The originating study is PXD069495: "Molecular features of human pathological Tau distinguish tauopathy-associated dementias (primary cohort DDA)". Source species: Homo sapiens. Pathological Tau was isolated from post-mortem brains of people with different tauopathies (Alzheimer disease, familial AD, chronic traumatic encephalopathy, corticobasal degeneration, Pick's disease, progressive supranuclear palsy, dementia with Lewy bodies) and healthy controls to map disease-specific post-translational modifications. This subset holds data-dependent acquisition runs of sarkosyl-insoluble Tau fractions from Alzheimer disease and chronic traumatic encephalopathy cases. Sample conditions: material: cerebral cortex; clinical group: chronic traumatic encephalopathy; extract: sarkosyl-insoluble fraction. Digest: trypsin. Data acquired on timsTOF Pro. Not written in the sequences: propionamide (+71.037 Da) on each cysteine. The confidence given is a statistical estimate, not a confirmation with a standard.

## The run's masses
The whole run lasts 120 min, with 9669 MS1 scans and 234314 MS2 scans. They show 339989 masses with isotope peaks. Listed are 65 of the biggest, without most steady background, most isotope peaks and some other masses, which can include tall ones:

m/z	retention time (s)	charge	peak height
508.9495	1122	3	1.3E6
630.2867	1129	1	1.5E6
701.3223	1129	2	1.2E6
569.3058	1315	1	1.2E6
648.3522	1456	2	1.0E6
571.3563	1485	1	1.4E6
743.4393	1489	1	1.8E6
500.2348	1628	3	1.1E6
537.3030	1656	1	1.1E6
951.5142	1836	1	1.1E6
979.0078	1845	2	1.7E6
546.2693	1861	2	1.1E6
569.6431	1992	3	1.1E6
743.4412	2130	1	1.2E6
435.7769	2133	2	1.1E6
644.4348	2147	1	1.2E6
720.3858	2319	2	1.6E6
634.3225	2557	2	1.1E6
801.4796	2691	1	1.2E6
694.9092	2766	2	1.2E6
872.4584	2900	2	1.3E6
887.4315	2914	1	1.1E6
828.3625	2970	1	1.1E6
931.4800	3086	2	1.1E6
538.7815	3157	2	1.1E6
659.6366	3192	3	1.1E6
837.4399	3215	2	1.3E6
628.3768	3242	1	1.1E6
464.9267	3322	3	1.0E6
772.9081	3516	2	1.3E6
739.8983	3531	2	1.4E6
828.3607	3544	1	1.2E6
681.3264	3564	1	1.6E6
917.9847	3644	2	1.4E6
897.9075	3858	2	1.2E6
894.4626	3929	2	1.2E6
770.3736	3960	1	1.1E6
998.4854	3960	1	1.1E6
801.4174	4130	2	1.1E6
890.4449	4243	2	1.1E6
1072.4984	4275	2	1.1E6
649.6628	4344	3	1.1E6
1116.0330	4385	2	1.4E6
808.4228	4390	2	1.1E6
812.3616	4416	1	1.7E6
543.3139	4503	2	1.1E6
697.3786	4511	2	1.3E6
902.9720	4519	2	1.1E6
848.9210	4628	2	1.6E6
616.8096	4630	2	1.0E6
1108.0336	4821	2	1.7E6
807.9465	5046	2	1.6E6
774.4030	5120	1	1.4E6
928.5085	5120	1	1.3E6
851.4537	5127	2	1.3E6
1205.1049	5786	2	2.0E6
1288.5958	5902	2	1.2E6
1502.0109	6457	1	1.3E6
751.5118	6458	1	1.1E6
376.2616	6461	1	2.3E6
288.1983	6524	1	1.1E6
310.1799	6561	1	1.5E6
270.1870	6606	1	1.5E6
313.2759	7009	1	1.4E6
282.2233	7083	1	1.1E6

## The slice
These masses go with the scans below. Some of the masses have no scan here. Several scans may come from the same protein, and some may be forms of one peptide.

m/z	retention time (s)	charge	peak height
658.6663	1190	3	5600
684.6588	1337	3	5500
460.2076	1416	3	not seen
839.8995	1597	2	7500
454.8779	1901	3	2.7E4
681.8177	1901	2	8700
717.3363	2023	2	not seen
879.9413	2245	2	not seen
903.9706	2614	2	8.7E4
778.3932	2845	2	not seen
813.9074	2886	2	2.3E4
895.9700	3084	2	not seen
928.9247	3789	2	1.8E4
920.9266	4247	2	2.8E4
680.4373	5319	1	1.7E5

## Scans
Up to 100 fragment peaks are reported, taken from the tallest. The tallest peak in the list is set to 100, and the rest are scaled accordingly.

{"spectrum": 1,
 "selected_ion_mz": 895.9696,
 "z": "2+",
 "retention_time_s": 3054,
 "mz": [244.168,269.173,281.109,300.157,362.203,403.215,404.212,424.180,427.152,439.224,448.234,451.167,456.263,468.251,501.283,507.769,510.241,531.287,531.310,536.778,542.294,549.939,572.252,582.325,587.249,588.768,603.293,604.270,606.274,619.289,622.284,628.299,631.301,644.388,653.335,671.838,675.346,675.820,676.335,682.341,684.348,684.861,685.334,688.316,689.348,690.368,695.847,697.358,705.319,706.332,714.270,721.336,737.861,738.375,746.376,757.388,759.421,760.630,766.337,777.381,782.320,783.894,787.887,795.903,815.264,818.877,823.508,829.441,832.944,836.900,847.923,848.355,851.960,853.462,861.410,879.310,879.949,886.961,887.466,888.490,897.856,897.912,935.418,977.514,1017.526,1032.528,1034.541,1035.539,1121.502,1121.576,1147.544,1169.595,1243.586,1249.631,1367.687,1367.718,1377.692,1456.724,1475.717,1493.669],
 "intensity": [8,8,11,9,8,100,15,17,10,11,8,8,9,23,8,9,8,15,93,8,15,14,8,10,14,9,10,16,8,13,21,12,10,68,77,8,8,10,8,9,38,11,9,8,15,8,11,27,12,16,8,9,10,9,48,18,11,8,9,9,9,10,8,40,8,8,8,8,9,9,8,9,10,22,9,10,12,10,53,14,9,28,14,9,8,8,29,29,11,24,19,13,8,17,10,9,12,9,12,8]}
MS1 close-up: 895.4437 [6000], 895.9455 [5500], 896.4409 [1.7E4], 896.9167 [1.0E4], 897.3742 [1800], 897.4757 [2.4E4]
Putative peptide: SLVNQQSFQDIKPMR
Confidence: secure, 99%
Other contenders: none in contention
Peaks accounted for: 403.215 (y3); 531.310 (y4); 542.294 (b5); 644.388 (y5); 653.335 (b6-17); 689.348 (y11^2); 737.861 (y12-17^2); 746.376 (y12^2); 757.388 (b7); 759.421 (y6); 795.903 (y13^2); 886.961 (precursor-18^2); 887.466 (y7); 1017.526 (y8-17); 1032.528 (b9); 1034.541 (y8); 1035.539 (y8+i); 1121.576 (y9); 1147.544 (b10); 1243.586 (b11-17); 1249.631 (y10); 1377.692 (y11)

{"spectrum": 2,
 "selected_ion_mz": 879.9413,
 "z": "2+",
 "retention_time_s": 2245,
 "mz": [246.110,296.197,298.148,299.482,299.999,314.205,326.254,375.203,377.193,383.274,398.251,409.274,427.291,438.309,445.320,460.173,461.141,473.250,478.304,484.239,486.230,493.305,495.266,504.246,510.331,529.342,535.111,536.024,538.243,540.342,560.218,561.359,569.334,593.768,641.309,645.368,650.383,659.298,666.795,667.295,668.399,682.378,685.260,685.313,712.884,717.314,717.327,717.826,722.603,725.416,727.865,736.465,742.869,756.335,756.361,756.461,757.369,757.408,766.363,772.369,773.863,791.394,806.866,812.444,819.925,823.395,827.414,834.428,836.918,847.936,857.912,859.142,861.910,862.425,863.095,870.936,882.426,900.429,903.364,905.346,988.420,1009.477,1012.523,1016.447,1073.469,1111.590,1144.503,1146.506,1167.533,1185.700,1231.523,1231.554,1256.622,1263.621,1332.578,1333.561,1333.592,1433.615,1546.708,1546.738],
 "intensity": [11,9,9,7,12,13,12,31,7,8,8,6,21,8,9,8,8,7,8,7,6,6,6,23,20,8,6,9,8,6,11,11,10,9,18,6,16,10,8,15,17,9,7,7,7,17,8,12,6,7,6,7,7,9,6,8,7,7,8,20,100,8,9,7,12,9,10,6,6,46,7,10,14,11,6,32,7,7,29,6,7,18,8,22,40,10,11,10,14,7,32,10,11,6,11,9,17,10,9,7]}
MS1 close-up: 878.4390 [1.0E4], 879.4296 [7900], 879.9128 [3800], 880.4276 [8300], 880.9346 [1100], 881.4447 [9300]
Putative peptide: IVLTTSAGIM[+15.9949]DHEEAR
Confidence: secure, 99%
Other contenders: none in contention
Peaks accounted for: 296.197 (int. VLT-18); 314.205 (int. VLT); 375.203 (y3); 409.274 (b4-18); 427.291 (b4); 486.230 (y4-18); 504.246 (y4); 510.331 (b5-18); 641.309 (y5); 666.795 (y12^2); 668.399 (b7-18); 717.314 (y13^2); 725.416 (b8-18); 756.335 (y6); 757.369 (b14^2); 773.863 (y14^2); 791.394 (y15-64^2); 823.395 (y15^2); 847.936 (precursor-64^2); 870.936 (precursor-18^2); 903.364 (y7); 1016.447 (y8); 1073.469 (y9); 1144.503 (y10); 1167.533 (y11-64); 1231.523 (y11); 1332.578 (y12); 1333.592 (y12+i); 1433.615 (y13); 1546.708 (y14)

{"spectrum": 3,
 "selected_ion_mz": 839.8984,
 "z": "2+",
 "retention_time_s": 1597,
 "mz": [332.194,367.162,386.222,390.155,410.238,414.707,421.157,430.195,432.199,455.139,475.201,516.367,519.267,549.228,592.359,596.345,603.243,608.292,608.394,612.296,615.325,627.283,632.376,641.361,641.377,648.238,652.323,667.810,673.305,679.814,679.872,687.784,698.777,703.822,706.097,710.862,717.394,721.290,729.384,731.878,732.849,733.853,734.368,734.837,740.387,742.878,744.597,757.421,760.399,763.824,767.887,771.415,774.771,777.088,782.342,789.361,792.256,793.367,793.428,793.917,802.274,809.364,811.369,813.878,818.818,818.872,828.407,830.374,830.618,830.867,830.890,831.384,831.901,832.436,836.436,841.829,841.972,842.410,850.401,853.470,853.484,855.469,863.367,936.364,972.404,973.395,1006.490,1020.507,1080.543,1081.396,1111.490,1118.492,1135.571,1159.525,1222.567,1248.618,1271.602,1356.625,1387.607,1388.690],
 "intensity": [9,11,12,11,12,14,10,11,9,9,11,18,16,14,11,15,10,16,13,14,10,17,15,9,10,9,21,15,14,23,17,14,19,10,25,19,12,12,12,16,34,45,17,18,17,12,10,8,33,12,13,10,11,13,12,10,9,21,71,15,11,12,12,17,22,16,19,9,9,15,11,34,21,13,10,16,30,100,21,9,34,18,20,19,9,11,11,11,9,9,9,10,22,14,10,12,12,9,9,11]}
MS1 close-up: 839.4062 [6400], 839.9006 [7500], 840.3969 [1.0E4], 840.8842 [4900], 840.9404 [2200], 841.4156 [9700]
Putative peptide: VDLESEREVSSSEGR
Confidence: probable, 90%
Other contenders: none in contention
Peaks accounted for: 673.305 (b6); 732.849 (y13^2); 830.890 (precursor-18^2); 831.384 (precursor-17^2); 1006.490 (y9); 1222.567 (y11)

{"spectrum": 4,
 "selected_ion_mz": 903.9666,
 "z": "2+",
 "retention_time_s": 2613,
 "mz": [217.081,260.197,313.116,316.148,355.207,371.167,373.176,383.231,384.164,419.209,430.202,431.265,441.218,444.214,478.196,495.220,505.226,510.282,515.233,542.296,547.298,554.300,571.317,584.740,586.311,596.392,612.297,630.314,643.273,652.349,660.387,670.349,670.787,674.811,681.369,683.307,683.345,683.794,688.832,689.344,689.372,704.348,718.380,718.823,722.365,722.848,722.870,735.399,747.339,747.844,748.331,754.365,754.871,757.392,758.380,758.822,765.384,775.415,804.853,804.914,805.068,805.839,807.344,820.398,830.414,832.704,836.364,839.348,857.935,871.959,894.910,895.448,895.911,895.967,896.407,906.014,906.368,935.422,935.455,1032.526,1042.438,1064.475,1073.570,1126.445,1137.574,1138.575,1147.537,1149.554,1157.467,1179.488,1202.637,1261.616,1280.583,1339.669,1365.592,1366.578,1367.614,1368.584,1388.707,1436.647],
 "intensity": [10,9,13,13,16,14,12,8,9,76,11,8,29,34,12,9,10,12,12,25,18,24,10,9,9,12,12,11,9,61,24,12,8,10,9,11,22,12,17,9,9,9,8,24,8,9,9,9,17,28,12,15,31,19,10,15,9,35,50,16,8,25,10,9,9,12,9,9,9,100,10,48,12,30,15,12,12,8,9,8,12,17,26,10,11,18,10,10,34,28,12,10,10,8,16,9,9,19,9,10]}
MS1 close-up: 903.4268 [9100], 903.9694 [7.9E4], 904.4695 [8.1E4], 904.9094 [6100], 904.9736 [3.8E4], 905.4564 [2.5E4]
Against scan 1, the neutral mass is about 15.99 Da heavier. The peaks in common include that scan's b5, b7, b9 and b10. Shifted by that mass: scan 1's y3 to 419.209, y4 to 547.298, y5 to 660.387, y6 to 775.415, y9 to 1137.574.
Putative peptide: SLVNQQSFQDIKPM[+15.9949]R
Confidence: probable, 90%
Other contenders: SLVNQQSFQDIKP[+15.9949]MR [outside chance, 10%]
The fragments leave the site open.
Peaks accounted for, taking the likeliest candidate: 355.207 (y3-64); 371.167 (int. NQQ); 419.209 (y3); 478.196 (int. SFQD); 542.296 (b5); 547.298 (y4); 596.392 (y5-64); 652.349 (b6-18); 660.387 (y5); 670.349 (b6); 688.832 (y11-17^2); 754.365 (y12^2); 757.392 (b7); 758.380 (y6-17); 775.415 (y6); 871.959 (precursor-64^2); 895.448 (precursor-17^2); 1032.526 (b9); 1073.570 (y9-64); 1137.574 (y9); 1147.537 (b10); 1388.707 (b12)

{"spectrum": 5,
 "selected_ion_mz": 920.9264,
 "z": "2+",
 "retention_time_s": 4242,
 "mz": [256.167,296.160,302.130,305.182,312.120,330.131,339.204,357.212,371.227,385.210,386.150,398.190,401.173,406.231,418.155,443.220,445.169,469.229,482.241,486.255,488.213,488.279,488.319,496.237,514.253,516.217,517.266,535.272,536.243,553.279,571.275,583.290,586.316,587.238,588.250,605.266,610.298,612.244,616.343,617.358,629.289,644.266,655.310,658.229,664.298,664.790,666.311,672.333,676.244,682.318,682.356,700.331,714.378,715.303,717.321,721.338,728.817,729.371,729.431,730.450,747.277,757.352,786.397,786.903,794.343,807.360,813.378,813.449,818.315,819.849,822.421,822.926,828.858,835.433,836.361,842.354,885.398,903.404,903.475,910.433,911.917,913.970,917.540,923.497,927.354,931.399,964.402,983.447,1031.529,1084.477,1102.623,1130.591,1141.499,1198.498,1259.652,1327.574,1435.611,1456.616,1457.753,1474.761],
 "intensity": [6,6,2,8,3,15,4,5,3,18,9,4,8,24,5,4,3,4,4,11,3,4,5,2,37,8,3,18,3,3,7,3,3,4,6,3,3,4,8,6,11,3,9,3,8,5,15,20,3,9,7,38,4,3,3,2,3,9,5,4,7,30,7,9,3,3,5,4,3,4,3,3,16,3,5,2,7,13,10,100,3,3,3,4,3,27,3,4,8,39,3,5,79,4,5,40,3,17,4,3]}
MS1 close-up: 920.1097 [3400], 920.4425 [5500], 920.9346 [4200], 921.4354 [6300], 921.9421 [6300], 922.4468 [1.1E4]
Putative peptide: ALAEEWGCPFMETSAK
Confidence: secure, 99%
Other contenders: none in contention
Peaks accounted for: 256.167 (b3); 305.182 (y3); 312.120 (int. AEE-18); 330.131 (int. AEE); 357.212 (a4); 385.210 (b4); 406.231 (y4); 418.155 (int. WGC); 445.169 (int. EEW); 486.255 (a5); 496.237 (b5-18); 514.253 (b5); 517.266 (y5-18); 535.272 (y5); 664.298 (y11^2); 666.311 (y6); 672.333 (a6); 682.318 (b6-18); 700.331 (b6); 728.817 (y12^2); 757.352 (b7); 813.378 (y7); 819.849 (y14-18^2); 828.858 (y14^2); 885.398 (y15^2); 903.404 (a8); 910.433 (y8); 911.917 (precursor-18^2); 931.399 (b8); 1084.477 (y9); 1141.499 (y10); 1327.574 (y11); 1435.611 (b12); 1456.616 (y12)

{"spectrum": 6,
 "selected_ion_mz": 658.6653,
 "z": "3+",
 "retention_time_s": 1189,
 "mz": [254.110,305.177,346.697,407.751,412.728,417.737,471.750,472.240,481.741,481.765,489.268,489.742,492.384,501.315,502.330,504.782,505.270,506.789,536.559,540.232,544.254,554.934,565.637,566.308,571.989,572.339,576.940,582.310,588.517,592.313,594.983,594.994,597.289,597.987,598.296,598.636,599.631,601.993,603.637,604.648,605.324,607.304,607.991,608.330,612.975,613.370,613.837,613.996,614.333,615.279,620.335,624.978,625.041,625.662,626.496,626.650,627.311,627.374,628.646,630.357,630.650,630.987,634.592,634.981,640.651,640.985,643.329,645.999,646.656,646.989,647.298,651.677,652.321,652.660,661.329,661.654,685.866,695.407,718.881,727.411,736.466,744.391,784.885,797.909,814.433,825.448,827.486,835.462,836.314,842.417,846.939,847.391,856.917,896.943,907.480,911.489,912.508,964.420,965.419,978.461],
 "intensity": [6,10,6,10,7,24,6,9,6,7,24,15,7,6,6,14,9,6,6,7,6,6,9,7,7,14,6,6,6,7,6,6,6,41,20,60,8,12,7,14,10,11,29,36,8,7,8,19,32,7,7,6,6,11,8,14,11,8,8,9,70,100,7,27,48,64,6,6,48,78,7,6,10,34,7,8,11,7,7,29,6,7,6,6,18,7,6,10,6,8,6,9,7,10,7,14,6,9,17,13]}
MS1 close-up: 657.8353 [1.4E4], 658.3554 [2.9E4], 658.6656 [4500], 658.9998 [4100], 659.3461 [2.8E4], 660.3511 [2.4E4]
Putative peptide: KFQEQECPPSPEPTRK via the M+2 peak
Confidence: favoured, 80%
Other contenders: none in contention
Peaks accounted for: 501.315 (y4); 504.782 (y9^2); 630.357 (y5); 643.329 (b5-18); 652.321 (precursor-17^3); 652.660 (precursor-17^3+i); 661.329 (b5); 727.411 (y6); 784.885 (y13^2); 814.433 (y7); 911.489 (y8); 964.420 (b7); 965.419 (b7+i)

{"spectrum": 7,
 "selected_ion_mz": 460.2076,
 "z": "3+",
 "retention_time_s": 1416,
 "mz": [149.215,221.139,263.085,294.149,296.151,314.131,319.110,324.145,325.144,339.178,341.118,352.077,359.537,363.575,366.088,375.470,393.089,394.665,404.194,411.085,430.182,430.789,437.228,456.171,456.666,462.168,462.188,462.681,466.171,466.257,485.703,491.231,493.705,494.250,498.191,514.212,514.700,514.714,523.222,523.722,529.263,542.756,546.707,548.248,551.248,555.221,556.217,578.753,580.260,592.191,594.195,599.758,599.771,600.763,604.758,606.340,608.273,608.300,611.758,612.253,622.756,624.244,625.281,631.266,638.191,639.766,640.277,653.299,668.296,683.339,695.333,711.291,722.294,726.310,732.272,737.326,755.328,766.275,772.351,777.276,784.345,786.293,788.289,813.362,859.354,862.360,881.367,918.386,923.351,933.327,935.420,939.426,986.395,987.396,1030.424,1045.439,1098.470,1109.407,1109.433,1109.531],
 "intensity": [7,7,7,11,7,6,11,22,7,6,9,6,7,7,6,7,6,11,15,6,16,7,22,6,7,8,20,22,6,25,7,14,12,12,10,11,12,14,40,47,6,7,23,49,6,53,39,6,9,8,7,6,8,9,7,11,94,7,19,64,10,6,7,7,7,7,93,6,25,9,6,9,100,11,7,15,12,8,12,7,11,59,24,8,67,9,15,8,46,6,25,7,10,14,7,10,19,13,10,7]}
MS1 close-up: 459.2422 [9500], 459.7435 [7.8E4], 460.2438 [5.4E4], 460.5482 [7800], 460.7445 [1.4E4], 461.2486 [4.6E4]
Putative peptide: VGIWHCGSCM[+15.9949]K
Confidence: secure, 99%
Other contenders: none in contention
Peaks accounted for: 294.149 (y2); 319.110 (int. CGS); 404.194 (y3-64); 430.182 (y7-64^2); 437.228 (int. IWH); 462.188 (y7^2); 491.231 (y4-64); 494.250 (int. GIWH); 498.191 (int. WHC); 546.707 (y8-17^2); 548.248 (y5-64); 555.221 (y4); 608.273 (y10-64^2); 611.758 (y9^2); 612.253 (y5); 631.266 (y10-18^2); 640.277 (y10^2); 722.294 (y6-64); 786.293 (y6); 859.354 (y7-64); 923.351 (y7); 1045.439 (y8-64); 1109.433 (y8)

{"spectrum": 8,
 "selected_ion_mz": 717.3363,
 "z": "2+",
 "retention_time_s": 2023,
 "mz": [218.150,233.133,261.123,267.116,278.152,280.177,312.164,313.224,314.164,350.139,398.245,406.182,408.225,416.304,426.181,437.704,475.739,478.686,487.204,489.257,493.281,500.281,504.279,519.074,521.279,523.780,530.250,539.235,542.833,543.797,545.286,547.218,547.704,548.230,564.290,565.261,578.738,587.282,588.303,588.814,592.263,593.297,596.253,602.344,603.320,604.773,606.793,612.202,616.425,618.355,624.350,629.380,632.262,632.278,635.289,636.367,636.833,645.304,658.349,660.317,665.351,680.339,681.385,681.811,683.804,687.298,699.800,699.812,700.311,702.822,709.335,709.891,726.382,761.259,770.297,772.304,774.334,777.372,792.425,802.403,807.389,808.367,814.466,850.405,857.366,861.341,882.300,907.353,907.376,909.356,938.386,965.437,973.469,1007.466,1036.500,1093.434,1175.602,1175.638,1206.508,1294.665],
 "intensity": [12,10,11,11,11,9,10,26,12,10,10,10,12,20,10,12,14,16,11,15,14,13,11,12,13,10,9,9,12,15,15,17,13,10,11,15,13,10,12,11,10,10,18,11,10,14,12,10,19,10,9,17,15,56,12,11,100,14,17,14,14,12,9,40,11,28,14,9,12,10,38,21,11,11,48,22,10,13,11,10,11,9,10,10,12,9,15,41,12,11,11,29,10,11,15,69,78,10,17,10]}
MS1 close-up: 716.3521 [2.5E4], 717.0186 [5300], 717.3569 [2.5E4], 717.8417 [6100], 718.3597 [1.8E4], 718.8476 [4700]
Putative peptide: AVGIWHCGSCMK
Confidence: secure, 99%
Other contenders: none in contention
Peaks accounted for: 261.123 (y2-17); 278.152 (y2); 539.235 (y4); 547.218 (y8^2); 596.253 (y5); 632.278 (y10^2); 681.811 (y11^2); 770.297 (y6); 907.353 (y7); 1093.434 (y8); 1206.508 (y9)

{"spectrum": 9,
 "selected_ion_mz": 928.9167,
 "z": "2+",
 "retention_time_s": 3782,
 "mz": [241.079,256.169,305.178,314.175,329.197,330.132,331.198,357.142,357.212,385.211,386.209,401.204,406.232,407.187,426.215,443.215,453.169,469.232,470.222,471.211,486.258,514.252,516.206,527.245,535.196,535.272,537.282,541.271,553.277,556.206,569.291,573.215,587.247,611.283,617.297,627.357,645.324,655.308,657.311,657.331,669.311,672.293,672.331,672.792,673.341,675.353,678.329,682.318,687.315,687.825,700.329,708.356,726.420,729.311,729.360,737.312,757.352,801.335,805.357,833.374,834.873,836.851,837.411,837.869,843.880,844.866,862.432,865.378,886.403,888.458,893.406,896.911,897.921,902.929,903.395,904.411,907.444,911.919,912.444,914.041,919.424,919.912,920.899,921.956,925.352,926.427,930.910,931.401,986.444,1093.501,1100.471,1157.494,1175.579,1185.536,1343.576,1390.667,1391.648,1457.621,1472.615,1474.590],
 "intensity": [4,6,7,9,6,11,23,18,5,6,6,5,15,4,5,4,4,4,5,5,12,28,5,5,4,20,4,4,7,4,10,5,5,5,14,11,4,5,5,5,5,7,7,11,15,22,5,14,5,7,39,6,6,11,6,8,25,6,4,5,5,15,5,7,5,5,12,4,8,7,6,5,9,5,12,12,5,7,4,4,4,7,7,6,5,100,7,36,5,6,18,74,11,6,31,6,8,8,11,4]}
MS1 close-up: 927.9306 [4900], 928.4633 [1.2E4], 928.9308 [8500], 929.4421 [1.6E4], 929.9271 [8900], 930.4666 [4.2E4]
Against scan 5, this peptide measures about 15.98 Da heavier. Recurring here: that scan's b4, b5, b6, b7, b8, y3, y4 and y5. Shifted by that mass, divided by the ion's charge: that scan's y8 to 926.427, y9 to 1100.471, y10 to 1157.494, y11 to 1343.576, y11^2 to 672.293.
Putative peptide: ALAEEWGCPFM[+15.9949]ETSAK
Confidence: secure, 99%
Other contenders: none in contention
Peaks accounted for: 256.169 (b3); 305.178 (y3); 330.132 (int. AEE); 357.212 (a4); 385.211 (b4); 406.232 (y4); 443.215 (int. LAEE); 486.258 (a5); 514.252 (b5); 516.206 (int. AEEW); 535.272 (y5); 672.293 (y11^2); 672.331 (a6); 682.318 (y6); 700.329 (b6); 729.360 (a7); 757.352 (b7); 801.335 (y13^2); 836.851 (y14^2); 862.432 (y8-64); 893.406 (y15^2); 896.911 (precursor-64^2); 919.912 (precursor-18^2); 926.427 (y8); 931.401 (b8); 1093.501 (y10-64); 1100.471 (y9); 1157.494 (y10); 1343.576 (y11); 1472.615 (y12)

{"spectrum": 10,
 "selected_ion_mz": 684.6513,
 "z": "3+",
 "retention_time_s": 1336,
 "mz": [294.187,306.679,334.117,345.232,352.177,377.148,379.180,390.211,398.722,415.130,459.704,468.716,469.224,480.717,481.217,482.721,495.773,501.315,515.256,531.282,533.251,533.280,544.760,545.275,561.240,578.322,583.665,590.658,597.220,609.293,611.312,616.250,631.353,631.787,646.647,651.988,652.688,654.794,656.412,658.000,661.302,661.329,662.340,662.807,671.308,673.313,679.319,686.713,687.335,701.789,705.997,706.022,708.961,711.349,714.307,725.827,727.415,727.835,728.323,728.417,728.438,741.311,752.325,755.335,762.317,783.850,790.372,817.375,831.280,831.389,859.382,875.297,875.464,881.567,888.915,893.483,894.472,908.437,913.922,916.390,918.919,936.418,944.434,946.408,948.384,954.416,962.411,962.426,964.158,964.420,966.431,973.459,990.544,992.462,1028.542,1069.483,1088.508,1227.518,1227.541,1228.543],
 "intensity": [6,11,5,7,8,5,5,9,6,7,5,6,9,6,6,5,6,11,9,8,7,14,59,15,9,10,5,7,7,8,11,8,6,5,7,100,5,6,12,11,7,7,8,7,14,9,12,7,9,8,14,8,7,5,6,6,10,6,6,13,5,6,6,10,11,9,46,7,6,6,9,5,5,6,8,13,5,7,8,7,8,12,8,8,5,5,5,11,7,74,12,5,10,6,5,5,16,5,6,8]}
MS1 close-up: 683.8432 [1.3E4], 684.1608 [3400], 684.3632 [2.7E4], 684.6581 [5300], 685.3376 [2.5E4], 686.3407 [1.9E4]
Putative peptide: KFQEQECPPS[+79.9663]PEPTRK
Confidence: probable, 95%
Other contenders: none in contention
Peaks accounted for: 306.679 (y5-18^2); 398.722 (y7-98^2); 482.721 (b7^2); 495.773 (y9-98^2); 501.315 (y4); 515.256 (b4-18); 533.280 (b4); 544.760 (y9^2); 631.787 (y10^2); 651.988 (precursor-98^3); 661.329 (b5); 662.807 (b11-98^2); 711.349 (y12-98^2); 727.415 (y6); 790.372 (b6); 893.483 (y8-98); 946.408 (b7-18); 962.426 (y15^2); 964.420 (b7); 973.459 (y8-18); 990.544 (y9-98); 1088.508 (y9); 1227.541 (b10-98); 1228.543 (b10-98+i)

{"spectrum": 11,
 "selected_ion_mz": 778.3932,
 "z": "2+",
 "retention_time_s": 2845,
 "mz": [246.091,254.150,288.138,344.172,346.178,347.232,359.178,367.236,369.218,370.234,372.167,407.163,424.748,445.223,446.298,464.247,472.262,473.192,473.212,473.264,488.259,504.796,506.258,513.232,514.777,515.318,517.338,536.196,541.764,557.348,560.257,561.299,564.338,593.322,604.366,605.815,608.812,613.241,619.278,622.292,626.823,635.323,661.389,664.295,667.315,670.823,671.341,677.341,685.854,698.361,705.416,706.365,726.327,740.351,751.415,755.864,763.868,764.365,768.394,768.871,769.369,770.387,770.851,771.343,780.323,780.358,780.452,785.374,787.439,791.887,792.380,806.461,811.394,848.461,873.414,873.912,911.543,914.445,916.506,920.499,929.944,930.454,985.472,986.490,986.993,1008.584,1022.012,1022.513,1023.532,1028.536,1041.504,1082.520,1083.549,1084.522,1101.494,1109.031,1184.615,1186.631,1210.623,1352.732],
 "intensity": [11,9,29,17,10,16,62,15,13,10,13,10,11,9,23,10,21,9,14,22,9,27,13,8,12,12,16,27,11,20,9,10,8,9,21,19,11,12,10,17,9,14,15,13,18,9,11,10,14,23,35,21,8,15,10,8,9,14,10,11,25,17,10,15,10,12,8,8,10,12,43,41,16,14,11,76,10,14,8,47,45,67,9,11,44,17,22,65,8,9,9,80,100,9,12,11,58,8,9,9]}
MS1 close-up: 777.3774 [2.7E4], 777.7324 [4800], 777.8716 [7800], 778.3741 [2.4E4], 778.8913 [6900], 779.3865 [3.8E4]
Putative peptide: GGAWTYNTTSAVTVK
Confidence: secure, 99%
Other contenders: none in contention
Peaks accounted for: 344.172 (a4); 347.232 (y3); 372.167 (b4); 445.223 (a5); 446.298 (y4); 473.212 (b5); 517.338 (y5); 604.366 (y6); 677.341 (y12-17^2); 685.854 (y12^2); 705.416 (y7); 806.461 (y8); 920.499 (y9); 1083.549 (y10); 1184.615 (y11)

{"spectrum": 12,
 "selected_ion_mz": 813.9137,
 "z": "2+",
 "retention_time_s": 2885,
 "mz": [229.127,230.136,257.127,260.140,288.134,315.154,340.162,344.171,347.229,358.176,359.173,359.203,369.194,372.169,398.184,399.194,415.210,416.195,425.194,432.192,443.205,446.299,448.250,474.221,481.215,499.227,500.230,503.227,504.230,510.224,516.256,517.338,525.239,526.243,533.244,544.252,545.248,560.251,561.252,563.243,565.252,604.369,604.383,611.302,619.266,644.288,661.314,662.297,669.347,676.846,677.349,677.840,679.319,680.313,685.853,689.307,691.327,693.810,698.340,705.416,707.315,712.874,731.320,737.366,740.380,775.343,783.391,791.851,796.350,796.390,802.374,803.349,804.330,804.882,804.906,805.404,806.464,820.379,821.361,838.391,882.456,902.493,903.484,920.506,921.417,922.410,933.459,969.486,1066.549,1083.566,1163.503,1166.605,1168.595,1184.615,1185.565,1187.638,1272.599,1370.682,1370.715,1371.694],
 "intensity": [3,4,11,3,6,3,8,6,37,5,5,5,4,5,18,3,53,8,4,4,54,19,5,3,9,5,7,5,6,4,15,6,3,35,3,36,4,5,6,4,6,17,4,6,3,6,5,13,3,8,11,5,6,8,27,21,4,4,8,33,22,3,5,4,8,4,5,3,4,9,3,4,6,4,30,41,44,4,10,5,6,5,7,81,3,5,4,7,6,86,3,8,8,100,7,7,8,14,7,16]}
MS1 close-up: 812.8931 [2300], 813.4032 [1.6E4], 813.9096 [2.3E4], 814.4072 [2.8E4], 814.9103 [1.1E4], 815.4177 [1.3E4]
Against scan 11, the neutral mass is about 71.04 Da heavier. Shared peaks include scan 11's y5, y6, y7, y8, y9, y10, y11 and y12^2. Shifted by that mass: scan 11's b4 to 443.205 (b5 here), b5 to 544.252 (b6 here).
Putative peptide: AGGAWTYNTTSAVTVK
Confidence: secure, 99%
Other contenders: none in contention
Peaks accounted for: 257.127 (b4); 260.140 (int. WT-28); 288.134 (int. WT); 347.229 (y3); 359.173 (int. AWT); 372.169 (int. GGAW); 415.210 (a5); 416.195 (int. GAWT); 425.194 (b5-18); 443.205 (b5); 446.299 (y4); 516.256 (a6); 517.338 (y5); 526.243 (b6-18); 544.252 (b6); 604.369 (y6); 676.846 (y12-18^2); 677.349 (y12-18^2+i); 679.319 (a7); 685.853 (y12^2); 689.307 (b7-18); 705.416 (y7); 707.315 (b7); 803.349 (b8-18); 804.330 (b8-17); 804.906 (precursor-18^2); 805.404 (precursor-17^2); 806.464 (y8); 821.361 (b8); 902.493 (y9-18); 903.484 (y9-17); 920.506 (y9); 922.410 (b9); 1066.549 (y10-17); 1083.566 (y10); 1163.503 (b12-18); 1166.605 (y11-18); 1184.615 (y11); 1370.682 (y12); 1371.694 (y12+i)

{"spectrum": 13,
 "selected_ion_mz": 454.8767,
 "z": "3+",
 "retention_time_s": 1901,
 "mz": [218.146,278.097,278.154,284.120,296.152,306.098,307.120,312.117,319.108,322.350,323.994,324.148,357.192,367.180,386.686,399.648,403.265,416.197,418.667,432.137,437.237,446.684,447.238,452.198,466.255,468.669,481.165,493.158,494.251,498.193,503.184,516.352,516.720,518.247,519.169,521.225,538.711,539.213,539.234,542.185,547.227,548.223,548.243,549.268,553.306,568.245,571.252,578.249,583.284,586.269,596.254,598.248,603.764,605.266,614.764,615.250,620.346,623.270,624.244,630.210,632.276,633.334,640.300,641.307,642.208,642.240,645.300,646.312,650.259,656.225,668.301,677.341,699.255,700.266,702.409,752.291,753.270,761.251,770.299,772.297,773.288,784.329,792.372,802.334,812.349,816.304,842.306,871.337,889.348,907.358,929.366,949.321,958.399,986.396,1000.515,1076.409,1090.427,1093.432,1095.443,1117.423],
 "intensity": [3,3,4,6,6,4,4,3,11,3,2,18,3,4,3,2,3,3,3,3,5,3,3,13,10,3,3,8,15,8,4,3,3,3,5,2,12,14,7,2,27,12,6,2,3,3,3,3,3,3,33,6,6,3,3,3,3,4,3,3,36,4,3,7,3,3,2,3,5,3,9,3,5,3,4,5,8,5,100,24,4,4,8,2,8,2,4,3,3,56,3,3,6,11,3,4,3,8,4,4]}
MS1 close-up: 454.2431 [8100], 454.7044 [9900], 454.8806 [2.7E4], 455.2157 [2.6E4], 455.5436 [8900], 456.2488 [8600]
Relative to scan 7, this peptide measures about 15.99 Da lighter. Moved by the same mass: that scan's y2 to 278.154, y4 to 539.234, y5 to 596.254, y6 to 770.299, y7 to 907.358.
Putative peptide: VGIWHCGSCMK
Confidence: secure, 99%
Other contenders: none in contention
Peaks accounted for: 278.154 (y2); 296.152 (int. WH-28); 319.108 (int. CGS); 324.148 (int. WH); 357.192 (int. GIW); 452.198 (y3); 494.251 (int. GIWH); 498.193 (int. WHC); 521.225 (y4-18); 538.711 (y8-17^2); 539.213 (y8-17^2+i); 539.234 (y4); 547.227 (y8^2); 578.249 (y5-18); 596.254 (y5); 603.764 (y9^2); 623.270 (y10-18^2); 632.276 (y10^2); 752.291 (y6-18); 753.270 (y6-17); 770.299 (y6); 889.348 (y7-18); 907.358 (y7); 1076.409 (y8-17); 1093.432 (y8)

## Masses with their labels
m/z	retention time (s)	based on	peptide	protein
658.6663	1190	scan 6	KFQEQECPPSPEPTRK via the M+2 peak (uncertain)	RRAS2, if the peptide is right
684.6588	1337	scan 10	KFQEQECPPS[+79.9663]PEPTRK	RRAS2
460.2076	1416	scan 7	VGIWHCGSCM[+15.9949]K	RPL37A
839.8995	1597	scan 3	VDLESEREVSSSEGR	RAP2A
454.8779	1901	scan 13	VGIWHCGSCMK	RPL37A
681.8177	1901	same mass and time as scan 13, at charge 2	VGIWHCGSCMK	RPL37A
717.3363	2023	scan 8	AVGIWHCGSCMK	RPL37A
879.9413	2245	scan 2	IVLTTSAGIM[+15.9949]DHEEAR	RPS15A
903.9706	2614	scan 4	SLVNQQSFQDIKPM[+15.9949]R (site uncertain)	RAP2A (or a close relative)
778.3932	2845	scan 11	GGAWTYNTTSAVTVK	RPL37A
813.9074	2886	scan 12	AGGAWTYNTTSAVTVK	RPL37A
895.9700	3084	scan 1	SLVNQQSFQDIKPMR	RAP2A (or a close relative)
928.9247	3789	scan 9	ALAEEWGCPFM[+15.9949]ETSAK	RAP2A
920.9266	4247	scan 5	ALAEEWGCPFMETSAK	RAP2A
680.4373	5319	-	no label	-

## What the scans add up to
- Scans 1, 3, 4, 5 and 9: 3 peptides of Ras-related protein Rap-2a (RAP2A, P10114). These scans cover residues 83-97 and 118-148 of its 183 residues. 1 of the peptides could also come from a close relative.
- Scans 7, 8, 11, 12 and 13: 4 peptides of Large ribosomal subunit protein eL43 (RPL37A, P61513). These scans cover residues 51-62 and 65-80 of its 92 residues.